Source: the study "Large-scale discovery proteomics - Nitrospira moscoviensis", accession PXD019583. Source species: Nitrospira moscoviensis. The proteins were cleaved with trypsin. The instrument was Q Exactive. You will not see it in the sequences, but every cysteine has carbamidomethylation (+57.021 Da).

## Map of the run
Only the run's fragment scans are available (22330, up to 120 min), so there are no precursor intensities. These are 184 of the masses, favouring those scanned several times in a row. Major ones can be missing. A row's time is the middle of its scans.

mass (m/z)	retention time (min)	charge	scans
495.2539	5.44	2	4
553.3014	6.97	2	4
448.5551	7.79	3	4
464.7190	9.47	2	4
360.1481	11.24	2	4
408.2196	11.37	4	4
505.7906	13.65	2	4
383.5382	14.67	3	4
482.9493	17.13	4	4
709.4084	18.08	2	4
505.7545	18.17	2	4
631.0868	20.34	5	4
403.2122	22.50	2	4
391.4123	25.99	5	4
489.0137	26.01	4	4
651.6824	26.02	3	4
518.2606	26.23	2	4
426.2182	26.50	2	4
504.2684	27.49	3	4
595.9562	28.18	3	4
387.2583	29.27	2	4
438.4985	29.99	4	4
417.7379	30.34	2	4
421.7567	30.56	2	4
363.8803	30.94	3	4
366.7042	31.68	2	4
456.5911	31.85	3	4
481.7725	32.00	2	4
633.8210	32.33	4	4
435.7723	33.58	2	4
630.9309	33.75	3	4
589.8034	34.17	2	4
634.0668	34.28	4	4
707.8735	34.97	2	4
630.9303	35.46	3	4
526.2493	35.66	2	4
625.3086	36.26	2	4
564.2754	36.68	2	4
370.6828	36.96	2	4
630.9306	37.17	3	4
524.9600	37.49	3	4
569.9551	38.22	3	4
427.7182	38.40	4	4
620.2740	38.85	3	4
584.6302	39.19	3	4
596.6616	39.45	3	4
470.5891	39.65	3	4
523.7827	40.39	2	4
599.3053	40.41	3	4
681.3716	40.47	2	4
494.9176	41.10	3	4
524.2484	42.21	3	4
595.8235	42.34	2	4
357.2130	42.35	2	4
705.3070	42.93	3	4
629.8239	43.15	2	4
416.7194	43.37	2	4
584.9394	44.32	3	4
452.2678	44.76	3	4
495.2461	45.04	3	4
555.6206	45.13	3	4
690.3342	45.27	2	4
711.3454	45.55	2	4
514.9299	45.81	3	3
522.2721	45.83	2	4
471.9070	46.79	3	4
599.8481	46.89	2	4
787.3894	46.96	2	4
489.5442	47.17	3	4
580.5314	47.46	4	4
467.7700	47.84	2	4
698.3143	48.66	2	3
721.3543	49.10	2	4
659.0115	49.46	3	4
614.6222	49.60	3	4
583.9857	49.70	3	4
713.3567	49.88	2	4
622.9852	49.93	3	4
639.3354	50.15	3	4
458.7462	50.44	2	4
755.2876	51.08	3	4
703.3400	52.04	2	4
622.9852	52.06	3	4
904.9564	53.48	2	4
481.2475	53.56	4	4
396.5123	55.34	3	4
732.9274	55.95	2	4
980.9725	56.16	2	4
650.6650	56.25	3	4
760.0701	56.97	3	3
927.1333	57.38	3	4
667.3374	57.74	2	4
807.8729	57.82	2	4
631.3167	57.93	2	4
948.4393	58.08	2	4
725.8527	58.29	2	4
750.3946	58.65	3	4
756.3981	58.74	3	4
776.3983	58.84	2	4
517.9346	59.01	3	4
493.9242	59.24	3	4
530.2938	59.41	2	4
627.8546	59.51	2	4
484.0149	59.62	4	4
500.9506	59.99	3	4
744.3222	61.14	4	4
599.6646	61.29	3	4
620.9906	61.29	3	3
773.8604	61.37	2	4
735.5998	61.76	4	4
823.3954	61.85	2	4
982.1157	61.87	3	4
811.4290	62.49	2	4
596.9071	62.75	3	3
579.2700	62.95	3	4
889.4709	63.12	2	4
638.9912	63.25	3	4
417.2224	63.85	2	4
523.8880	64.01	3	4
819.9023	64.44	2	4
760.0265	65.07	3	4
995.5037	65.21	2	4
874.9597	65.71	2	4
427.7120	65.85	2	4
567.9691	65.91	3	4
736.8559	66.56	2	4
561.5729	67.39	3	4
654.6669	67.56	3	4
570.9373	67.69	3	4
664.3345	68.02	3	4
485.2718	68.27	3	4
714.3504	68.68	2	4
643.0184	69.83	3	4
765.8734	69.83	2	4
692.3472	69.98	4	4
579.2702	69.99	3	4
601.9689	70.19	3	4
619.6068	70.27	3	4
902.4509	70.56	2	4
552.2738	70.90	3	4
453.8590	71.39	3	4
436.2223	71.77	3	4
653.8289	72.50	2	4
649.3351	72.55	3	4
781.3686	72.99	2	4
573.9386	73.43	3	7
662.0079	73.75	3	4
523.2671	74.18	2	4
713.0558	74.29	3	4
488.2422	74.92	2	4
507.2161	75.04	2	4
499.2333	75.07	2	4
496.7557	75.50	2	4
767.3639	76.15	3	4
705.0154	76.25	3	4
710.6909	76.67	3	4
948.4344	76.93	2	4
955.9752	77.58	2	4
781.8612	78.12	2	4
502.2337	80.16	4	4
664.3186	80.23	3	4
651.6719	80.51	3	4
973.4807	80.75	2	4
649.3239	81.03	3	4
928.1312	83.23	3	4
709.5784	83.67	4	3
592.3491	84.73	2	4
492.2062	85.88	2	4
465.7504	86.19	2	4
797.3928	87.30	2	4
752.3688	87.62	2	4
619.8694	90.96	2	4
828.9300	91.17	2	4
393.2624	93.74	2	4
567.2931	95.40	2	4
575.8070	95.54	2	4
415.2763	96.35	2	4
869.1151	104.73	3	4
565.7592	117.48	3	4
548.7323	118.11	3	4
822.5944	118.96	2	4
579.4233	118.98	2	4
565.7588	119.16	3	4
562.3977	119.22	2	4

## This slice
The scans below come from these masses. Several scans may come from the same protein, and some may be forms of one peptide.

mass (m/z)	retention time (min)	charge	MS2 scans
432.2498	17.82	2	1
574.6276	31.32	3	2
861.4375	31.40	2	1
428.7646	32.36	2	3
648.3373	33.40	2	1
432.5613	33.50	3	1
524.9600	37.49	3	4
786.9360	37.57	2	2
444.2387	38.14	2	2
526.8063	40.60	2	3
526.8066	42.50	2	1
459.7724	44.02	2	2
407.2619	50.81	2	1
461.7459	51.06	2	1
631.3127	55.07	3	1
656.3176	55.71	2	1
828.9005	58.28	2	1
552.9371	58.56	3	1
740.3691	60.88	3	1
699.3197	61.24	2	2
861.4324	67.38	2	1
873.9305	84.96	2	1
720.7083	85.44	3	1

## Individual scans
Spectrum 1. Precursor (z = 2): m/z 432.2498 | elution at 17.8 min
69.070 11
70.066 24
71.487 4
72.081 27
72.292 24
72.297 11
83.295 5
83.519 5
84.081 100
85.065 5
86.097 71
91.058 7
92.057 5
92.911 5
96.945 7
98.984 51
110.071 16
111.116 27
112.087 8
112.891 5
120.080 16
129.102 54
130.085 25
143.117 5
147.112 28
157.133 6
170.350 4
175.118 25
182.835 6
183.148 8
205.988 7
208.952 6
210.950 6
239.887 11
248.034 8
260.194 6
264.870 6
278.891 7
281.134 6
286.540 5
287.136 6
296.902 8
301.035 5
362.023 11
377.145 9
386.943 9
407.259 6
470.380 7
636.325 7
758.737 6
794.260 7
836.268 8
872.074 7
Candidates:
- KVNDFLK 95%
Fragment assignments:
69.070 11 ?
70.066 24 ?
71.487 4 ?
72.081 27 Imm-V
72.292 24 ?
72.297 11 ?
83.295 5 ?
83.519 5 ?
84.081 100 Imm-K-NH3
85.065 5 ?
86.097 71 Imm-L/I
91.058 7 ?
92.057 5 ?
92.911 5 ?
96.945 7 ?
98.984 51 ?
110.071 16 ?
111.116 27 ?
112.087 8 ?
112.891 5 ?
120.080 16 Imm-F
129.102 54 y1-H2O
130.085 25 y1-NH3
143.117 5 ?
147.112 28 y1
157.133 6 ?
170.350 4 ?
175.118 25 ?
182.835 6 ?
183.148 8 ?
205.988 7 ?
208.952 6 ?
210.950 6 ?
239.887 11 ?
248.034 8 ?
260.194 6 y2
264.870 6 ?
278.891 7 ?
281.134 6 ?
286.540 5 ?
287.136 6 ?
296.902 8 ?
301.035 5 ?
362.023 11 ?
377.145 9 internal NDF
386.943 9 ?
407.259 6 y3
470.380 7 ?
636.325 7 y5
758.737 6 ?
794.260 7 ?
836.268 8 ?
872.074 7 ?

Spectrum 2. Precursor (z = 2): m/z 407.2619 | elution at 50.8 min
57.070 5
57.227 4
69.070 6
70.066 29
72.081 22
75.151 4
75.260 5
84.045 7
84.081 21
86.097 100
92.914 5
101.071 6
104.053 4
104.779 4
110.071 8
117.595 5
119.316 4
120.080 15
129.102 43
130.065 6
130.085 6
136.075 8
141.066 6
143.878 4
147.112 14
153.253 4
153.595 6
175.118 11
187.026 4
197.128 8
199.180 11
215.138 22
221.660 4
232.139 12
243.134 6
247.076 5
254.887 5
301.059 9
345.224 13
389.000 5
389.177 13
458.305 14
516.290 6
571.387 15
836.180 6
Candidates:
- ELLLIGR 99%
Fragment assignments:
57.070 5 ?
57.227 4 ?
69.070 6 ?
70.066 29 ?
72.081 22 ?
75.151 4 ?
75.260 5 ?
84.045 7 Imm-E-H2O
84.081 21 ?
86.097 100 Imm-L/I
92.914 5 ?
101.071 6 ?
104.053 4 ?
104.779 4 ?
110.071 8 ?
117.595 5 ?
119.316 4 ?
120.080 15 ?
129.102 43 ?
130.065 6 ?
130.085 6 ?
136.075 8 ?
141.066 6 ?
143.878 4 ?
147.112 14 ?
153.253 4 ?
153.595 6 ?
175.118 11 y1
187.026 4 ?
197.128 8 ?
199.180 11 ?
215.138 22 a2
221.660 4 ?
232.139 12 y2
243.134 6 b2
247.076 5 ?
254.887 5 ?
301.059 9 ?
345.224 13 y3
389.000 5 ?
389.177 13 ?
458.305 14 y4
516.290 6 ?
571.387 15 y5
836.180 6 ?

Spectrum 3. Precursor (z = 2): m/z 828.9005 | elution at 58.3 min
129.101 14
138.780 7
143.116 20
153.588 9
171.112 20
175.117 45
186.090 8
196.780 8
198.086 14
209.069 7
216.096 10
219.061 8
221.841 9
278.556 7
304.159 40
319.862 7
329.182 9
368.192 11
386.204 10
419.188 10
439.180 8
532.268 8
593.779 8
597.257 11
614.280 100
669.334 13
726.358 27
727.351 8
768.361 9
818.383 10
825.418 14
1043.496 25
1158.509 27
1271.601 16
Candidates:
- AVNTLDSMVGHLDER 99%
Fragment assignments:
129.101 14 ?
138.780 7 ?
143.116 20 a2
153.588 9 ?
171.112 20 b2
175.117 45 y1
186.090 8 ?
196.780 8 ?
198.086 14 internal NT-H2O
209.069 7 ?
216.096 10 internal NT
219.061 8 ?
221.841 9 ?
278.556 7 ?
304.159 40 y2
319.862 7 ?
329.182 9 internal NTL
368.192 11 b4-H2O
386.204 10 b4
419.188 10 y3
439.180 8 ?
532.268 8 y4
593.779 8 ?
597.257 11 ?
614.280 100 ?
669.334 13 y5
726.358 27 y6
727.351 8 ?
768.361 9 ?
818.383 10 ?
825.418 14 y7
1043.496 25 y9
1158.509 27 y10
1271.601 16 y11

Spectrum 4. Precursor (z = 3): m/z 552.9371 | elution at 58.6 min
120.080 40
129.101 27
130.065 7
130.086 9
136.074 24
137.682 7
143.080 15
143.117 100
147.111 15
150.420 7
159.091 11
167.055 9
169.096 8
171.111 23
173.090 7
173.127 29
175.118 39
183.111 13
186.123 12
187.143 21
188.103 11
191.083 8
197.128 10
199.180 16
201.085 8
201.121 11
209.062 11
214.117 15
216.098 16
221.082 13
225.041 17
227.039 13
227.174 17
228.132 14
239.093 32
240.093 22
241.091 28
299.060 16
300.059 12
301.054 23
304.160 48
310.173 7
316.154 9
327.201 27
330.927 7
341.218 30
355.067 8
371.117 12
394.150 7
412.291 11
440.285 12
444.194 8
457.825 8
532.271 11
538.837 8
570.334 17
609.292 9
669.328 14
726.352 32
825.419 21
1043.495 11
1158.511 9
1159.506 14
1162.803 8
The same neutral mass as scan 3, at another charge and at about the same time. Shared peaks include scan 3's y1, y2, y4, y5, y6, y7, y9 and y10.
Candidates:
- AVNTLDSMVGHLDER 99%
Fragment assignments:
120.080 40 ?
129.101 27 ?
130.065 7 ?
130.086 9 ?
136.074 24 ?
137.682 7 ?
143.080 15 ?
143.117 100 a2
147.111 15 ?
150.420 7 ?
159.091 11 ?
167.055 9 ?
169.096 8 ?
171.111 23 b2
173.090 7 ?
173.127 29 ?
175.118 39 y1
183.111 13 ?
186.123 12 ?
187.143 21 ?
188.103 11 ?
191.083 8 ?
197.128 10 ?
199.180 16 ?
201.085 8 ?
201.121 11 ?
209.062 11 ?
214.117 15 ?
216.098 16 ?
221.082 13 ?
225.041 17 ?
227.039 13 ?
227.174 17 ?
228.132 14 ?
239.093 32 ?
240.093 22 ?
241.091 28 ?
299.060 16 ?
300.059 12 ?
301.054 23 ?
304.160 48 y2
310.173 7 ?
316.154 9 ?
327.201 27 ?
330.927 7 ?
341.218 30 ?
355.067 8 ?
371.117 12 ?
394.150 7 ?
412.291 11 ?
440.285 12 ?
444.194 8 ?
457.825 8 ?
532.271 11 y4
538.837 8 ?
570.334 17 ?
609.292 9 ?
669.328 14 y5
726.352 32 y6
825.419 21 y7
1043.495 11 y9
1158.511 9 y10
1159.506 14 y10 M+1
1162.803 8 ?

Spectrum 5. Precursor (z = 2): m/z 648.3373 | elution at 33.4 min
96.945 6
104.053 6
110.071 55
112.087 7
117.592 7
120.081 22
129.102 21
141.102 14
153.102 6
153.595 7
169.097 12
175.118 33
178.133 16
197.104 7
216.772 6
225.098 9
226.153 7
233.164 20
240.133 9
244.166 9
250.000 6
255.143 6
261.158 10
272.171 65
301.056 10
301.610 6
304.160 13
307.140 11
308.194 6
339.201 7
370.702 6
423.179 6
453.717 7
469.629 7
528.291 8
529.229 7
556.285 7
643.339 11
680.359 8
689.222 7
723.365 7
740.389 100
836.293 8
Candidates:
- LFASHPPIEER 99%
Fragment assignments:
96.945 6 ?
104.053 6 ?
110.071 55 Imm-H
112.087 7 Imm-R-NH3
117.592 7 ?
120.081 22 Imm-F
129.102 21 ?
141.102 14 ?
153.102 6 ?
153.595 7 ?
169.097 12 ?
175.118 33 y1
178.133 16 ?
197.104 7 internal SH-CO
216.772 6 ?
225.098 9 internal SH
226.153 7 ?
233.164 20 a2
240.133 9 ?
244.166 9 ?
250.000 6 ?
255.143 6 ?
261.158 10 b2
272.171 65 ?
301.056 10 ?
301.610 6 ?
304.160 13 y2
307.140 11 ?
308.194 6 internal PPI
339.201 7 ?
370.702 6 y6²⁺
423.179 6 ?
453.717 7 ?
469.629 7 ?
528.291 8 a5
529.229 7 ?
556.285 7 b5
643.339 11 y5
680.359 8 ?
689.222 7 ?
723.365 7 y6-NH3
740.389 100 y6
836.293 8 ?

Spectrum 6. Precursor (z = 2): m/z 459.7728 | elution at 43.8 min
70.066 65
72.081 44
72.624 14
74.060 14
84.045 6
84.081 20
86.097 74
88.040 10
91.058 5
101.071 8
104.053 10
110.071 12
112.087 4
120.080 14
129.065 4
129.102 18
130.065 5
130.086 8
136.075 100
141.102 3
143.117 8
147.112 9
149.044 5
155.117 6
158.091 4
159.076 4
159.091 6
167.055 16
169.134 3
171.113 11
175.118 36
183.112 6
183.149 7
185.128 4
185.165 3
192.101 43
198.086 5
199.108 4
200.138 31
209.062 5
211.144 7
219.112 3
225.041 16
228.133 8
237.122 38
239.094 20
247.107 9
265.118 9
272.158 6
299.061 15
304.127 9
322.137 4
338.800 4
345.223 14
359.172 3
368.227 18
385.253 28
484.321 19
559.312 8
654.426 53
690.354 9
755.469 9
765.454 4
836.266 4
Candidates:
- YTGLVPLR 99%
Fragment assignments:
70.066 65 Imm-P
72.081 44 Imm-V
72.624 14 ?
74.060 14 Imm-T
84.045 6 ?
84.081 20 ?
86.097 74 Imm-L/I
88.040 10 ?
91.058 5 ?
101.071 8 ?
104.053 10 ?
110.071 12 ?
112.087 4 Imm-R-NH3
120.080 14 ?
129.065 4 ?
129.102 18 ?
130.065 5 ?
130.086 8 ?
136.075 100 Imm-Y
141.102 3 ?
143.117 8 internal GL-CO
147.112 9 ?
149.044 5 ?
155.117 6 ?
158.091 4 y1-NH3
159.076 4 internal TG
159.091 6 ?
167.055 16 ?
169.134 3 ?
171.113 11 internal GL
175.118 36 y1
183.112 6 ?
183.149 7 internal PL-CO
185.128 4 ?
185.165 3 ?
192.101 43 ?
198.086 5 ?
199.108 4 ?
200.138 31 ?
209.062 5 ?
211.144 7 internal PL
219.112 3 ?
225.041 16 ?
228.133 8 ?
237.122 38 a2
239.094 20 ?
247.107 9 b2-H2O
265.118 9 b2
272.158 6 internal TGL
299.061 15 ?
304.127 9 b3-H2O
322.137 4 b3
338.800 4 ?
345.223 14 ?
359.172 3 ?
368.227 18 y3-NH3
385.253 28 y3
484.321 19 y4
559.312 8 ?
654.426 53 y6
690.354 9 ?
755.469 9 y7
765.454 4 ?
836.266 4 ?

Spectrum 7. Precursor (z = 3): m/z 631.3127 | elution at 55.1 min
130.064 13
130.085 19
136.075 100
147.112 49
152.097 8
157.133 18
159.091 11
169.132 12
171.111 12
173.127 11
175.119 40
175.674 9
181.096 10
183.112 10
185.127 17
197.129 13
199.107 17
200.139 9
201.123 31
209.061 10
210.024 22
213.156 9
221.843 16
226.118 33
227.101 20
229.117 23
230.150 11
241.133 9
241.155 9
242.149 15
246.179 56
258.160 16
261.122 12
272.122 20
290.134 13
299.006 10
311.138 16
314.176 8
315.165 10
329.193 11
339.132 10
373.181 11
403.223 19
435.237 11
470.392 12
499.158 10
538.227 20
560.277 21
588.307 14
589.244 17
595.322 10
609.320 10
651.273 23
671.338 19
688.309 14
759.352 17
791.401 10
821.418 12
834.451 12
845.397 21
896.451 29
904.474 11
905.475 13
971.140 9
Candidates:
- IM[+15.9949]LDEGGKAGALESEEVK 40%
Fragment assignments:
130.064 13 ?
130.085 19 y1-NH3
136.075 100 ?
147.112 49 y1
152.097 8 ?
157.133 18 ?
159.091 11 ?
169.132 12 ?
171.111 12 ?
173.127 11 ?
175.119 40 ?
175.674 9 ?
181.096 10 ?
183.112 10 ?
185.127 17 ?
197.129 13 b2-CH4SO
199.107 17 ?
200.139 9 ?
201.123 31 ?
209.061 10 ?
210.024 22 ?
213.156 9 ?
221.843 16 ?
226.118 33 ?
227.101 20 ?
229.117 23 ?
230.150 11 ?
241.133 9 ?
241.155 9 ?
242.149 15 ?
246.179 56 y2
258.160 16 ?
261.122 12 b2
272.122 20 ?
290.134 13 ?
299.006 10 ?
311.138 16 ?
314.176 8 ?
315.165 10 ?
329.193 11 ?
339.132 10 ?
373.181 11 ?
403.223 19 ?
435.237 11 ?
470.392 12 ?
499.158 10 ?
538.227 20 ?
560.277 21 ?
588.307 14 ?
589.244 17 ?
595.322 10 ?
609.320 10 y12²⁺
651.273 23 ?
671.338 19 ?
688.309 14 ?
759.352 17 b15²⁺
791.401 10 ?
821.418 12 ?
834.451 12 ?
845.397 21 ?
896.451 29 ?
904.474 11 y8
905.475 13 y8 M+1
971.140 9 ?

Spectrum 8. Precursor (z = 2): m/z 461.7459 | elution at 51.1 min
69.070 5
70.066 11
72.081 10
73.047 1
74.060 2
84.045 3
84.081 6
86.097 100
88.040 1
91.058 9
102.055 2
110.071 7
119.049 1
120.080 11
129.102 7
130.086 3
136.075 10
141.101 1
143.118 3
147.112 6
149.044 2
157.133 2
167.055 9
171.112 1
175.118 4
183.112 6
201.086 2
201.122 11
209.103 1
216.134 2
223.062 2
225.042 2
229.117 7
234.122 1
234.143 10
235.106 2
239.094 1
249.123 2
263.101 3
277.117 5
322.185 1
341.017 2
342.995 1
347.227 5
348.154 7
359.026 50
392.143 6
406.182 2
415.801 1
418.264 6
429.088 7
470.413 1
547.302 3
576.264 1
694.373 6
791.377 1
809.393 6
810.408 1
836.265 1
Candidates:
- IDFEALSK 99%
Fragment assignments:
69.070 5 ?
70.066 11 ?
72.081 10 ?
73.047 1 ?
74.060 2 ?
84.045 3 Imm-E-H2O
84.081 6 Imm-K-NH3
86.097 100 Imm-L/I
88.040 1 Imm-D
91.058 9 ?
102.055 2 Imm-E
110.071 7 ?
119.049 1 ?
120.080 11 Imm-F
129.102 7 y1-H2O
130.086 3 y1-NH3
136.075 10 ?
141.101 1 ?
143.118 3 ?
147.112 6 y1
149.044 2 ?
157.133 2 ?
167.055 9 ?
171.112 1 ?
175.118 4 ?
183.112 6 ?
201.086 2 internal EA
201.122 11 a2
209.103 1 ?
216.134 2 y2-H2O
223.062 2 ?
225.042 2 ?
229.117 7 b2
234.122 1 ?
234.143 10 y2
235.106 2 internal DF-CO
239.094 1 ?
249.123 2 internal FE-CO
263.101 3 internal DF
277.117 5 internal FE
322.185 1 ?
341.017 2 ?
342.995 1 ?
347.227 5 y3
348.154 7 internal FEA
359.026 50 ?
392.143 6 internal DFE
406.182 2 ?
415.801 1 ?
418.264 6 y4
429.088 7 ?
470.413 1 ?
547.302 3 y5
576.264 1 b5
694.373 6 y6
791.377 1 ?
809.393 6 y7
810.408 1 ?
836.265 1 ?

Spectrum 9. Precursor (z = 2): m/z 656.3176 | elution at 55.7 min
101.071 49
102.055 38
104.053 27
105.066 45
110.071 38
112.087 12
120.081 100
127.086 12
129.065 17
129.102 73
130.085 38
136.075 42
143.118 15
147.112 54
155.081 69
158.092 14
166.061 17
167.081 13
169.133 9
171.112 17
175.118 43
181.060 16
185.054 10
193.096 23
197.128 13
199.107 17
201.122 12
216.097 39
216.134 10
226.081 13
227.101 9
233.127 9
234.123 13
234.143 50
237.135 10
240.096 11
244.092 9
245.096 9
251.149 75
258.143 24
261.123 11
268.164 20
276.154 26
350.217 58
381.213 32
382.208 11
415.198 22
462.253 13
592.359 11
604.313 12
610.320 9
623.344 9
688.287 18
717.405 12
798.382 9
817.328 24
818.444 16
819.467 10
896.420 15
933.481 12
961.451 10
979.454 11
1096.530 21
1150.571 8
Candidates:
- SQYDTLALNMR 90%
- PGLM[+15.9949]SADEIFSK isolated at M+1 5%
The evidence is split between these peptides.
Fragment assignments under the best match:
101.071 49 Imm-Q
102.055 38 ?
104.053 27 Imm-M
105.066 45 ?
110.071 38 ?
112.087 12 Imm-R-NH3
120.081 100 ?
127.086 12 ?
129.065 17 ?
129.102 73 ?
130.085 38 ?
136.075 42 Imm-Y
143.118 15 ?
147.112 54 ?
155.081 69 ?
158.092 14 y1-NH3
166.061 17 ?
167.081 13 ?
169.133 9 ?
171.112 17 ?
175.118 43 y1
181.060 16 ?
185.054 10 ?
193.096 23 ?
197.128 13 ?
199.107 17 ?
201.122 12 ?
216.097 39 b2
216.134 10 ?
226.081 13 ?
227.101 9 ?
233.127 9 ?
234.123 13 ?
234.143 50 ?
237.135 10 ?
240.096 11 ?
244.092 9 ?
245.096 9 ?
251.149 75 ?
258.143 24 ?
261.123 11 ?
268.164 20 ?
276.154 26 ?
350.217 58 ?
381.213 32 ?
382.208 11 ?
415.198 22 ?
462.253 13 ?
592.359 11 ?
604.313 12 y5
610.320 9 ?
623.344 9 ?
688.287 18 ?
717.405 12 y6
798.382 9 ?
817.328 24 ?
818.444 16 y7
819.467 10 ?
896.420 15 ?
933.481 12 y8
961.451 10 ?
979.454 11 ?
1096.530 21 y9
1150.571 8 ?

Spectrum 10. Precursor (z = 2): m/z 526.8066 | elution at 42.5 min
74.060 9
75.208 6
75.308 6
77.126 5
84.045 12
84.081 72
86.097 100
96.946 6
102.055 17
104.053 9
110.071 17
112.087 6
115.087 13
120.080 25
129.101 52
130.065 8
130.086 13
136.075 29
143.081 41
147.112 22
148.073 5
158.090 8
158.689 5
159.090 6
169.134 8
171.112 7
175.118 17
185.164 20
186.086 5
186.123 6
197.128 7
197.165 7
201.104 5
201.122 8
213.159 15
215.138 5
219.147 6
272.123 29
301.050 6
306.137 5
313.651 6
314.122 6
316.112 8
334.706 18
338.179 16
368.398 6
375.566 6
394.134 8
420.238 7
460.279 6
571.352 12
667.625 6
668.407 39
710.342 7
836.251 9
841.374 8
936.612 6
Candidates:
- AAEIPPSLVR 99%
Fragment assignments:
74.060 9 ?
75.208 6 ?
75.308 6 ?
77.126 5 ?
84.045 12 Imm-E-H2O
84.081 72 ?
86.097 100 Imm-L/I
96.946 6 ?
102.055 17 Imm-E
104.053 9 ?
110.071 17 ?
112.087 6 Imm-R-NH3
115.087 13 a2
120.080 25 ?
129.101 52 ?
130.065 8 ?
130.086 13 ?
136.075 29 ?
143.081 41 b2
147.112 22 ?
148.073 5 ?
158.090 8 y1-NH3
158.689 5 ?
159.090 6 ?
169.134 8 ?
171.112 7 ?
175.118 17 y1
185.164 20 ?
186.086 5 ?
186.123 6 ?
197.128 7 ?
197.165 7 ?
201.104 5 ?
201.122 8 ?
213.159 15 ?
215.138 5 ?
219.147 6 ?
272.123 29 b3
301.050 6 ?
306.137 5 ?
313.651 6 ?
314.122 6 ?
316.112 8 ?
334.706 18 y6²⁺
338.179 16 ?
368.398 6 ?
375.566 6 ?
394.134 8 ?
420.238 7 ?
460.279 6 ?
571.352 12 y5
667.625 6 ?
668.407 39 y6
710.342 7 ?
836.251 9 ?
841.374 8 ?
936.612 6 ?

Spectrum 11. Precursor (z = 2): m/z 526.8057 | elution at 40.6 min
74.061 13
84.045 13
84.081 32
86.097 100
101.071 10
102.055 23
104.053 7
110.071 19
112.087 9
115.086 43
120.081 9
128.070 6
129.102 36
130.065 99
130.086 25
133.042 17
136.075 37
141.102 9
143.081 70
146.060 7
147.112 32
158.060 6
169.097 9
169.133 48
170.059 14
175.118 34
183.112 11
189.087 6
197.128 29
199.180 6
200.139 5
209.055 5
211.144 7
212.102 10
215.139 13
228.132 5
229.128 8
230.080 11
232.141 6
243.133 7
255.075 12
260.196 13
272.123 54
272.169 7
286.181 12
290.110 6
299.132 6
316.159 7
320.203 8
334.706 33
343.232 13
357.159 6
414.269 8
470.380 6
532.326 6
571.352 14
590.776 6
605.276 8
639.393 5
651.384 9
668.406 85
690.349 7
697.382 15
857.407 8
The same precursor as scan 10, but 2 min earlier. Recurring here: scan 10's b2, b3, y1, y5, y6 and y6²⁺.
Candidates:
- AAEIPPSLVR 99%
Fragment assignments:
74.061 13 ?
84.045 13 Imm-E-H2O
84.081 32 ?
86.097 100 Imm-L/I
101.071 10 ?
102.055 23 Imm-E
104.053 7 ?
110.071 19 ?
112.087 9 Imm-R-NH3
115.086 43 a2
120.081 9 ?
128.070 6 ?
129.102 36 ?
130.065 99 ?
130.086 25 ?
133.042 17 ?
136.075 37 ?
141.102 9 ?
143.081 70 b2
146.060 7 ?
147.112 32 ?
158.060 6 ?
169.097 9 ?
169.133 48 ?
170.059 14 ?
175.118 34 y1
183.112 11 ?
189.087 6 ?
197.128 29 ?
199.180 6 ?
200.139 5 ?
209.055 5 ?
211.144 7 ?
212.102 10 ?
215.139 13 ?
228.132 5 ?
229.128 8 ?
230.080 11 ?
232.141 6 ?
243.133 7 ?
255.075 12 ?
260.196 13 ?
272.123 54 b3
272.169 7 ?
286.181 12 y5²⁺
290.110 6 ?
299.132 6 ?
316.159 7 ?
320.203 8 ?
334.706 33 y6²⁺
343.232 13 ?
357.159 6 ?
414.269 8 ?
470.380 6 ?
532.326 6 ?
571.352 14 y5
590.776 6 ?
605.276 8 ?
639.393 5 ?
651.384 9 y6-NH3
668.406 85 y6
690.349 7 ?
697.382 15 ?
857.407 8 ?

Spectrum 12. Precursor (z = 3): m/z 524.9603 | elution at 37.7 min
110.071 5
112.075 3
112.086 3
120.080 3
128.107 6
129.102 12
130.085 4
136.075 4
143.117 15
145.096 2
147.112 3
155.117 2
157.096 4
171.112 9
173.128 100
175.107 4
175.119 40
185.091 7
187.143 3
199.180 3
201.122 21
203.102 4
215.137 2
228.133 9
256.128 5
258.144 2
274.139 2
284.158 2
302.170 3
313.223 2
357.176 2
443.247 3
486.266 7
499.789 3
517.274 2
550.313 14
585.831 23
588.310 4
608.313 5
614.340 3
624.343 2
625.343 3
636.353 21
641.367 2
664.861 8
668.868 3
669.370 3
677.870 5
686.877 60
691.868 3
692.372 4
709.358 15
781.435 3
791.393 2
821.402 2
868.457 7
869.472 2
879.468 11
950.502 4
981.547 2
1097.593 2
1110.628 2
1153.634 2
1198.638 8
Candidates:
- TVTTATLSGVRPVDR 99%
Fragment assignments:
110.071 5 ?
112.075 3 ?
112.086 3 Imm-R-NH3
120.080 3 ?
128.107 6 ?
129.102 12 internal GV-CO
130.085 4 ?
136.075 4 ?
143.117 15 ?
145.096 2 ?
147.112 3 ?
155.117 2 ?
157.096 4 internal GV
171.112 9 ?
173.128 100 a2
175.107 4 internal TT-CO
175.119 40 y1
185.091 7 internal TT-H2O
187.143 3 internal TL-CO
199.180 3 ?
201.122 21 b2
203.102 4 internal TT
215.137 2 internal TL
228.133 9 ?
256.128 5 internal TTA-H2O
258.144 2 internal LSG
274.139 2 internal TTA
284.158 2 b3-H2O
302.170 3 b3
313.223 2 ?
357.176 2 ?
443.247 3 y8²⁺
486.266 7 y4
499.789 3 y9²⁺
517.274 2 ?
550.313 14 y10²⁺
585.831 23 y11²⁺
588.310 4 ?
608.313 5 ?
614.340 3 ?
624.343 2 ?
625.343 3 y5-NH3
636.353 21 y12²⁺
641.367 2 ?
664.861 8 ?
668.868 3 ?
669.370 3 ?
677.870 5 y13-H2O²⁺
686.877 60 y13²⁺
691.868 3 ?
692.372 4 ?
709.358 15 ?
781.435 3 y7-NH3
791.393 2 ?
821.402 2 ?
868.457 7 y8-NH3
869.472 2 ?
879.468 11 ?
950.502 4 ?
981.547 2 y9-NH3
1097.593 2 ?
1110.628 2 ?
1153.634 2 y11-NH3
1198.638 8 ?

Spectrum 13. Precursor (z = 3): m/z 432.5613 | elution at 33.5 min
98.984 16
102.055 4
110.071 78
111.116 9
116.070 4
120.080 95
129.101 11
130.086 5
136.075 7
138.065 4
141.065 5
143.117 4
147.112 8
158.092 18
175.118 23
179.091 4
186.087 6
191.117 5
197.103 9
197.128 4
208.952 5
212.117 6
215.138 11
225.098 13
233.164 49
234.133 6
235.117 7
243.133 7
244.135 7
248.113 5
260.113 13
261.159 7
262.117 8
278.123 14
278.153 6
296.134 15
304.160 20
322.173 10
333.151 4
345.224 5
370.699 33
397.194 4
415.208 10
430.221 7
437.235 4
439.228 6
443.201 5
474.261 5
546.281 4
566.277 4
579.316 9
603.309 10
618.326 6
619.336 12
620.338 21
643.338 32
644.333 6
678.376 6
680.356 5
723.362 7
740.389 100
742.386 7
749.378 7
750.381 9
The same neutral mass as scan 5, at another charge and at about the same time. Recurring here: scan 5's b2, y1, y2, y5, y6 and y6²⁺.
Candidates:
- LFASHPPIEER 99%
Fragment assignments:
98.984 16 ?
102.055 4 Imm-E
110.071 78 Imm-H
111.116 9 ?
116.070 4 ?
120.080 95 Imm-F
129.101 11 ?
130.086 5 ?
136.075 7 ?
138.065 4 ?
141.065 5 ?
143.117 4 ?
147.112 8 ?
158.092 18 y1-NH3
175.118 23 y1
179.091 4 ?
186.087 6 ?
191.117 5 ?
197.103 9 internal SH-CO
197.128 4 ?
208.952 5 ?
212.117 6 ?
215.138 11 internal IE-CO
225.098 13 internal SH
233.164 49 a2
234.133 6 ?
235.117 7 internal HP
243.133 7 internal IE
244.135 7 ?
248.113 5 ?
260.113 13 ?
261.159 7 b2
262.117 8 ?
278.123 14 internal ASH-H2O
278.153 6 ?
296.134 15 internal ASH
304.160 20 y2
322.173 10 y5²⁺
333.151 4 ?
345.224 5 ?
370.699 33 y6²⁺
397.194 4 ?
415.208 10 ?
430.221 7 y7-H2O²⁺
437.235 4 internal PPIE
439.228 6 y7²⁺
443.201 5 internal FASH
474.261 5 ?
546.281 4 y4
566.277 4 internal PPIEE
579.316 9 ?
603.309 10 ?
618.326 6 ?
619.336 12 ?
620.338 21 ?
643.338 32 y5
644.333 6 ?
678.376 6 ?
680.356 5 ?
723.362 7 y6-NH3
740.389 100 y6
742.386 7 ?
749.378 7 ?
750.381 9 ?

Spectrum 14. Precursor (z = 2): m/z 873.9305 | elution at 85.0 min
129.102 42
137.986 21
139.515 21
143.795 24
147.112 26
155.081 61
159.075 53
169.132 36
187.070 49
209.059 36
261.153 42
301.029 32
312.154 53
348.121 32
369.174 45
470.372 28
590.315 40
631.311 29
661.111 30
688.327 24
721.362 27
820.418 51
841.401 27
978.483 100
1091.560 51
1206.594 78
Candidates:
- TGEGPVDISAVMTDLNK 99%
Fragment assignments:
129.102 42 y1-H2O
137.986 21 ?
139.515 21 ?
143.795 24 ?
147.112 26 y1
155.081 61 internal GP
159.075 53 b2
169.132 36 ?
187.070 49 internal GE
209.059 36 ?
261.153 42 y2
301.029 32 ?
312.154 53 internal PVD
348.121 32 internal MTD
369.174 45 internal GPVD
470.372 28 ?
590.315 40 y5
631.311 29 ?
661.111 30 ?
688.327 24 ?
721.362 27 y6
820.418 51 y7
841.401 27 ?
978.483 100 y9
1091.560 51 y10
1206.594 78 y11

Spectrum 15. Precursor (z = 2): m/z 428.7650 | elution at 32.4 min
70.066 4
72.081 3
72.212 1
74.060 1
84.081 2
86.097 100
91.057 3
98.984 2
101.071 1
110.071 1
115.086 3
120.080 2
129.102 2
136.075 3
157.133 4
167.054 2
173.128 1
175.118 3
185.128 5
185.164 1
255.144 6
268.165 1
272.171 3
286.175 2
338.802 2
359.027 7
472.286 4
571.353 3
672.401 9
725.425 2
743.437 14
Candidates: unidentified

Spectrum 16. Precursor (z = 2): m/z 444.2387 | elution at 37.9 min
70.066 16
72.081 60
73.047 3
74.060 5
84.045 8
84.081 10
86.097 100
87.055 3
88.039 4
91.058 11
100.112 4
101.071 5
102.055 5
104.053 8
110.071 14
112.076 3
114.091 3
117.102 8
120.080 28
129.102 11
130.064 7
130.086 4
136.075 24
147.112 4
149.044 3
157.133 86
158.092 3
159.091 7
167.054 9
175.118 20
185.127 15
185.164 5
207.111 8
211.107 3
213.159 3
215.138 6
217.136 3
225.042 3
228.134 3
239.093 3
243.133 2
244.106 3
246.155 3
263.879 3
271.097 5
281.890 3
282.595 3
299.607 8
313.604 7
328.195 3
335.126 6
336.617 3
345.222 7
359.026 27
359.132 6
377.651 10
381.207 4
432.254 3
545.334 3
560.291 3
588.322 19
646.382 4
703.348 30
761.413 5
Candidates:
- AIDGWVAR 99%
Fragment assignments:
70.066 16 ?
72.081 60 Imm-V
73.047 3 ?
74.060 5 ?
84.045 8 ?
84.081 10 ?
86.097 100 Imm-L/I
87.055 3 ?
88.039 4 Imm-D
91.058 11 ?
100.112 4 ?
101.071 5 ?
102.055 5 ?
104.053 8 ?
110.071 14 ?
112.076 3 ?
114.091 3 ?
117.102 8 ?
120.080 28 ?
129.102 11 ?
130.064 7 ?
130.086 4 ?
136.075 24 ?
147.112 4 ?
149.044 3 ?
157.133 86 a2
158.092 3 y1-NH3
159.091 7 Imm-W
167.054 9 ?
175.118 20 y1
185.127 15 b2
185.164 5 ?
207.111 8 ?
211.107 3 ?
213.159 3 ?
215.138 6 ?
217.136 3 ?
225.042 3 ?
228.134 3 ?
239.093 3 ?
243.133 2 ?
244.106 3 internal GW
246.155 3 y2
263.879 3 ?
271.097 5 ?
281.890 3 ?
282.595 3 ?
299.607 8 ?
313.604 7 ?
328.195 3 y3-NH3
335.126 6 ?
336.617 3 ?
345.222 7 y3
359.026 27 ?
359.132 6 internal DGW
377.651 10 ?
381.207 4 ?
432.254 3 ?
545.334 3 ?
560.291 3 ?
588.322 19 y5
646.382 4 ?
703.348 30 y6
761.413 5 ?
Another precursor seems to contribute: VQELVDTLKER [z=3] - 228.134 -> b2; 432.254 -> y3; 545.334 -> y4; 646.382 -> y5; 761.413 -> y6

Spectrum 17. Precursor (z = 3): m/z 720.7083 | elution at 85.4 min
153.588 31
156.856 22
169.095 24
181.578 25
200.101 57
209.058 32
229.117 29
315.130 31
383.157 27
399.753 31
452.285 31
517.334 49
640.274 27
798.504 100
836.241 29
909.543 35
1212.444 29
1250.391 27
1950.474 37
Candidates:
- AQDYSEAQLVEQPAIGLLSK 60%
Fragment assignments:
153.588 31 ?
156.856 22 ?
169.095 24 internal PA
181.578 25 ?
200.101 57 b2
209.058 32 ?
229.117 29 internal VE
315.130 31 b3
383.157 27 ?
399.753 31 y8²⁺
452.285 31 internal PAIGL
517.334 49 y5
640.274 27 ?
798.504 100 y8
836.241 29 ?
909.543 35 y9-NH3
1212.444 29 ?
1250.391 27 ?
1950.474 37 ?

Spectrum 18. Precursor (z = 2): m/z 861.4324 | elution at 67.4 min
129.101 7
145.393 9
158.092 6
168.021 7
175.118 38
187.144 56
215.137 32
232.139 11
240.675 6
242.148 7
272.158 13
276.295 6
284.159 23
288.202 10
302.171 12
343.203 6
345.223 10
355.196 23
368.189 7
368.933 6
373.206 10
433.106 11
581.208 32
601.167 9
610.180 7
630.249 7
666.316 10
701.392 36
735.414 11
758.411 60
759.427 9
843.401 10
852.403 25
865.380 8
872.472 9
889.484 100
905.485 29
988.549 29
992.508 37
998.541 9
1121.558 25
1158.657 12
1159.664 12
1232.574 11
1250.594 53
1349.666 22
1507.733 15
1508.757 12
Candidates:
- TLSAVEESFGPTGTLGR 99%
Fragment assignments:
129.101 7 ?
145.393 9 ?
158.092 6 y1-NH3
168.021 7 ?
175.118 38 y1
187.144 56 a2
215.137 32 b2
232.139 11 y2
240.675 6 ?
242.148 7 ?
272.158 13 internal LSA
276.295 6 ?
284.159 23 b3-H2O
288.202 10 ?
302.171 12 b3
343.203 6 ?
345.223 10 y3
355.196 23 b4-H2O
368.189 7 ?
368.933 6 ?
373.206 10 b4
433.106 11 ?
581.208 32 ?
601.167 9 ?
610.180 7 ?
630.249 7 ?
666.316 10 ?
701.392 36 y7
735.414 11 ?
758.411 60 y8
759.427 9 ?
843.401 10 ?
852.403 25 ?
865.380 8 ?
872.472 9 ?
889.484 100 ?
905.485 29 y9
988.549 29 ?
992.508 37 y10
998.541 9 ?
1121.558 25 y11
1158.657 12 ?
1159.664 12 ?
1232.574 11 y12-H2O
1250.594 53 y12
1349.666 22 y13
1507.733 15 y15
1508.757 12 ?

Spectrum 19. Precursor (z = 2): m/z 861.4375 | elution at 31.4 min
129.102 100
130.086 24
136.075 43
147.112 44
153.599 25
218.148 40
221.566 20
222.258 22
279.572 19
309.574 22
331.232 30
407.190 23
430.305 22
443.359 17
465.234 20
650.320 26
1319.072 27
Candidates:
- YKDDKTNTYYVLAK 90%
Fragment assignments:
129.102 100 y1-H2O
130.086 24 y1-NH3
136.075 43 Imm-Y
147.112 44 y1
153.599 25 ?
218.148 40 y2
221.566 20 ?
222.258 22 ?
279.572 19 ?
309.574 22 ?
331.232 30 y3
407.190 23 b3
430.305 22 y4
443.359 17 ?
465.234 20 ?
650.320 26 b5
1319.072 27 ?

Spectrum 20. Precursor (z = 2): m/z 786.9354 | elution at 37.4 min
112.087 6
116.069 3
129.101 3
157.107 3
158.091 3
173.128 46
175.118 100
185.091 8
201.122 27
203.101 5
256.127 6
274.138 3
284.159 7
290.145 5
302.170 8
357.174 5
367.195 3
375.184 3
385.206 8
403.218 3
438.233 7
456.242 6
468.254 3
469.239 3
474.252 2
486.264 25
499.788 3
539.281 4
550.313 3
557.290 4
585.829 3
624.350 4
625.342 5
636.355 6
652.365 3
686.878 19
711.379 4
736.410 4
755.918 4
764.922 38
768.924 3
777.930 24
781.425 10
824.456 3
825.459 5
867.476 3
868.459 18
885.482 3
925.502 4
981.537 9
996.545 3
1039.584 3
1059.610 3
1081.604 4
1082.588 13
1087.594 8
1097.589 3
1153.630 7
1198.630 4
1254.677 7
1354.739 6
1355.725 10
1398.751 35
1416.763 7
The same neutral mass as scan 12, at another charge and at about the same time. Shared peaks include that scan's b3, y1, y4, y9²⁺, y10²⁺, y11²⁺, y12²⁺ and y13²⁺.
Candidates:
- TVTTATLSGVRPVDR 99%
Fragment assignments:
112.087 6 Imm-R-NH3
116.069 3 ?
129.101 3 ?
157.107 3 y1-H2O
158.091 3 y1-NH3
173.128 46 a2
175.118 100 y1
185.091 8 internal TT-H2O
201.122 27 b2
203.101 5 internal TT
256.127 6 internal TTA-H2O
274.138 3 internal TTA
284.159 7 b3-H2O
290.145 5 y2
302.170 8 b3
357.174 5 ?
367.195 3 ?
375.184 3 internal TTAT
385.206 8 b4-H2O
403.218 3 b4
438.233 7 ?
456.242 6 b5-H2O
468.254 3 y4-H2O
469.239 3 y4-NH3
474.252 2 b5
486.264 25 y4
499.788 3 y9²⁺
539.281 4 ?
550.313 3 y10²⁺
557.290 4 b6-H2O
585.829 3 y11²⁺
624.350 4 y5-H2O
625.342 5 y5-NH3
636.355 6 y12²⁺
652.365 3 ?
686.878 19 y13²⁺
711.379 4 ?
736.410 4 y14²⁺
755.918 4 ?
764.922 38 ?
768.924 3 ?
777.930 24 parent-H2O²⁺
781.425 10 y7-NH3
824.456 3 ?
825.459 5 ?
867.476 3 y8-H2O
868.459 18 y8-NH3
885.482 3 y8
925.502 4 ?
981.537 9 y9-NH3
996.545 3 ?
1039.584 3 ?
1059.610 3 a11
1081.604 4 y10-H2O
1082.588 13 y10-NH3
1087.594 8 b11
1097.589 3 ?
1153.630 7 y11-NH3
1198.630 4 ?
1254.677 7 y12-NH3
1354.739 6 y13-H2O
1355.725 10 y13-NH3
1398.751 35 b14
1416.763 7 ?

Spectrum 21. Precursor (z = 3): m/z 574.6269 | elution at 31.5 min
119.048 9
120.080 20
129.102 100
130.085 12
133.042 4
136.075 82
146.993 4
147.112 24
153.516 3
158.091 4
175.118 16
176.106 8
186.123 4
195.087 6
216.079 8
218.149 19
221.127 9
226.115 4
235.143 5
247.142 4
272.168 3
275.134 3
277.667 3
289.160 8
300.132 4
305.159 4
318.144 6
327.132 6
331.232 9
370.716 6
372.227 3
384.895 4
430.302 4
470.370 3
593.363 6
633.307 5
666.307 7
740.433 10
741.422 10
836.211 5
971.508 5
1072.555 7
Same neutral mass as scan 19, at another charge and at about the same time. The peaks in common include scan 19's y1, y2, y3 and y4.
Candidates:
- YKDDKTNTYYVLAK 99%
Fragment assignments:
119.048 9 ?
120.080 20 ?
129.102 100 y1-H2O
130.085 12 y1-NH3
133.042 4 ?
136.075 82 Imm-Y
146.993 4 ?
147.112 24 y1
153.516 3 ?
158.091 4 ?
175.118 16 ?
176.106 8 ?
186.123 4 ?
195.087 6 ?
216.079 8 ?
218.149 19 y2
221.127 9 ?
226.115 4 ?
235.143 5 ?
247.142 4 ?
272.168 3 ?
275.134 3 b2-NH3
277.667 3 ?
289.160 8 ?
300.132 4 ?
305.159 4 ?
318.144 6 ?
327.132 6 ?
331.232 9 y3
370.716 6 ?
372.227 3 ?
384.895 4 ?
430.302 4 y4
470.370 3 ?
593.363 6 y5
633.307 5 ?
666.307 7 ?
740.433 10 ?
741.422 10 ?
836.211 5 ?
971.508 5 y8
1072.555 7 y9

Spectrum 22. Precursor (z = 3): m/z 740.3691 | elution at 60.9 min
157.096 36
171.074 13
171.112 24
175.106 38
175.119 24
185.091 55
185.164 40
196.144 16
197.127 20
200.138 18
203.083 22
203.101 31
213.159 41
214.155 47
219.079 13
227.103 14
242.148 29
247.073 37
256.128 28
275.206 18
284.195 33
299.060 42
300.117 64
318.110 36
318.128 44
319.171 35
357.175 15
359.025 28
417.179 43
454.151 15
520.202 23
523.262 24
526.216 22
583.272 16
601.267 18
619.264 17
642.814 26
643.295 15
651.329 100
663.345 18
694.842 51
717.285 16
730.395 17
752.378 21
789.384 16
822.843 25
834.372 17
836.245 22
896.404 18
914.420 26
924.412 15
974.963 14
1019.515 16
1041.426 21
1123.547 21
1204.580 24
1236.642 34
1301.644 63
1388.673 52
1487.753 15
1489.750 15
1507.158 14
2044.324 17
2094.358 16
Candidates:
- TTDMAVIVSPGQNEIEQMKK 99%
Fragment assignments:
157.096 36 ?
171.074 13 ?
171.112 24 ?
175.106 38 a2
175.119 24 ?
185.091 55 b2-H2O
185.164 40 ?
196.144 16 ?
197.127 20 ?
200.138 18 ?
203.083 22 ?
203.101 31 b2
213.159 41 ?
214.155 47 ?
219.079 13 ?
227.103 14 ?
242.148 29 ?
247.073 37 ?
256.128 28 ?
275.206 18 y2
284.195 33 internal AVI
299.060 42 ?
300.117 64 b3-H2O
318.110 36 internal DMA
318.128 44 b3
319.171 35 ?
357.175 15 internal NEI
359.025 28 ?
417.179 43 internal DMAV
454.151 15 ?
520.202 23 b5
523.262 24 ?
526.216 22 ?
583.272 16 ?
601.267 18 b6-H2O
619.264 17 b6
642.814 26 y11-NH3²⁺
643.295 15 ?
651.329 100 y11²⁺
663.345 18 y5
694.842 51 y12²⁺
717.285 16 ?
730.395 17 ?
752.378 21 ?
789.384 16 ?
822.843 25 ?
834.372 17 ?
836.245 22 ?
896.404 18 ?
914.420 26 ?
924.412 15 ?
974.963 14 ?
1019.515 16 y8
1041.426 21 ?
1123.547 21 ?
1204.580 24 y10
1236.642 34 ?
1301.644 63 y11
1388.673 52 y12
1487.753 15 y13
1489.750 15 ?
1507.158 14 ?
2044.324 17 ?
2094.358 16 ?

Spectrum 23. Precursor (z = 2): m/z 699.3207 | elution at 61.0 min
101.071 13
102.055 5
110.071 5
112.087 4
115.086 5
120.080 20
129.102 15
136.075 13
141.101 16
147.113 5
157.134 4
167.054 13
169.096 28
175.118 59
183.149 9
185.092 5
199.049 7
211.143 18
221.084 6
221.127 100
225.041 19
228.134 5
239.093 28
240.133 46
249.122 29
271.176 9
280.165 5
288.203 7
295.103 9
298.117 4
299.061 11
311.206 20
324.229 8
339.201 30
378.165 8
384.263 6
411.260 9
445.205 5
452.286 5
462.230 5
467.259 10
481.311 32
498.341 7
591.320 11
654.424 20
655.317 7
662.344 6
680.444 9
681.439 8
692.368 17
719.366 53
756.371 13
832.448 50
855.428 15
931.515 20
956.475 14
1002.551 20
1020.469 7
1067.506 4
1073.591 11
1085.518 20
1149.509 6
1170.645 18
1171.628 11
Candidates:
- TFETYTGYLM[+15.9949]R 98%
Fragment assignments:
101.071 13 ?
102.055 5 Imm-E
110.071 5 ?
112.087 4 Imm-R-NH3
115.086 5 ?
120.080 20 Imm-F
129.102 15 ?
136.075 13 Imm-Y
141.101 16 ?
147.113 5 ?
157.134 4 ?
167.054 13 ?
169.096 28 ?
175.118 59 y1
183.149 9 ?
185.092 5 ?
199.049 7 ?
211.143 18 ?
221.084 6 ?
221.127 100 a2
225.041 19 ?
228.134 5 ?
239.093 28 ?
240.133 46 ?
249.122 29 b2
271.176 9 ?
280.165 5 ?
288.203 7 ?
295.103 9 ?
298.117 4 ?
299.061 11 ?
311.206 20 ?
324.229 8 ?
339.201 30 ?
378.165 8 b3
384.263 6 ?
411.260 9 ?
445.205 5 ?
452.286 5 ?
462.230 5 ?
467.259 10 ?
481.311 32 ?
498.341 7 ?
591.320 11 y5-CH4SO
654.424 20 ?
655.317 7 y5
662.344 6 ?
680.444 9 ?
681.439 8 ?
692.368 17 y6-CH4SO
719.366 53 ?
756.371 13 y6
832.448 50 ?
855.428 15 y7-CH4SO
931.515 20 ?
956.475 14 y8-CH4SO
1002.551 20 ?
1020.469 7 y8
1067.506 4 ?
1073.591 11 ?
1085.518 20 y9-CH4SO
1149.509 6 y9
1170.645 18 ?
1171.628 11 ?
Another precursor seems to contribute: AGVPAAVIGTVTGER [z=2] - 228.134 -> b3; 462.230 -> y4; 467.259 -> b6; 662.344 -> y6; 719.366 -> y7; 832.448 -> y8; 931.515 -> y9; 1002.551 -> y10; 1073.591 -> y11; 1170.645 -> y12

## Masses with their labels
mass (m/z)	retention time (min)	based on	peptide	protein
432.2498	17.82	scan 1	KVNDFLK	HlyC/CorC family transporter (A0A0K2GCM9)
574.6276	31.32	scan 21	YKDDKTNTYYVLAK	Lipoprotein (A0A0K2GG27)
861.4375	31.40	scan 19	YKDDKTNTYYVLAK	Lipoprotein (A0A0K2GG27)
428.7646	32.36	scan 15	unassigned	-
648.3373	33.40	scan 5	LFASHPPIEER	htpX
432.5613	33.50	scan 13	LFASHPPIEER	htpX
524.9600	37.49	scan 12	TVTTATLSGVRPVDR	Lipoprotein (A0A0K2GG27)
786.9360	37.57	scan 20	TVTTATLSGVRPVDR	Lipoprotein (A0A0K2GG27)
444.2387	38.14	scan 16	AIDGWVAR	htpX
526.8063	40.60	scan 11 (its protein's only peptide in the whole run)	AAEIPPSLVR	fabD (rests on one peptide)
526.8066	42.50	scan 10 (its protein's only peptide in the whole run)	AAEIPPSLVR	fabD (rests on one peptide)
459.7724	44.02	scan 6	YTGLVPLR	Putative Ferredoxin reductase (A0A0K2GJ76)
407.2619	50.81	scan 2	ELLLIGR	Putative Ferredoxin reductase (A0A0K2GJ76)
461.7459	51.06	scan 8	IDFEALSK	Type I restriction enzyme endonuclease subunit (A0A0K2GA96)
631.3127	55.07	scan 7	IM[+15.9949]LDEGGKAGALESEEVK (only a guess)	HlyC/CorC family transporter (A0A0K2GCM9), if the peptide is right
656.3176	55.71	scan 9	SQYDTLALNMR	Type I restriction enzyme endonuclease subunit (A0A0K2GA96)
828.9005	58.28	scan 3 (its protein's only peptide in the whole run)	AVNTLDSMVGHLDER	cobD (rests on one peptide)
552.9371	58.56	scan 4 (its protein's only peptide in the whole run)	AVNTLDSMVGHLDER	cobD (rests on one peptide)
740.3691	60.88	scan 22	TTDMAVIVSPGQNEIEQMKK	Type I restriction enzyme endonuclease subunit (A0A0K2GA96)
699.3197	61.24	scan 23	TFETYTGYLM[+15.9949]R	Lipoprotein (A0A0K2GG27)
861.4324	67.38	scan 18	TLSAVEESFGPTGTLGR	Type I restriction enzyme endonuclease subunit (A0A0K2GA96)
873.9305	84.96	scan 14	TGEGPVDISAVMTDLNK	Type I restriction enzyme endonuclease subunit (A0A0K2GA96)
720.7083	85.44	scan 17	AQDYSEAQLVEQPAIGLLSK (uncertain)	Type I restriction enzyme endonuclease subunit (A0A0K2GA96), if the peptide is right

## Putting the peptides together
- Scans 2 and 6: 2 peptides of Putative Ferredoxin reductase (NITMOv2_4316, A0A0K2GJ76). These scans cover residues 111-125 of its 233 residues.
- Scans 5, 13 and 16: 2 peptides of Protease HtpX (htpX, A0A0K2G9D3). These scans cover residues 241-248 and 275-285 of its 292 residues.
- Scans 8, 9, 14, 18 and 22: 5 peptides of Type I restriction enzyme endonuclease subunit (NITMOv2_1464, A0A0K2GA96). These scans cover residues 26-42, 404-414, 596-615, 824-840 and 868-875 of its 1060 residues. Scan 17 may belong here too.
- Scans 12, 19, 20, 21 and 23: 3 peptides of Lipoprotein (NITMOv2_3178, A0A0K2GG27). These scans cover residues 79-89 and 115-143 of its 188 residues.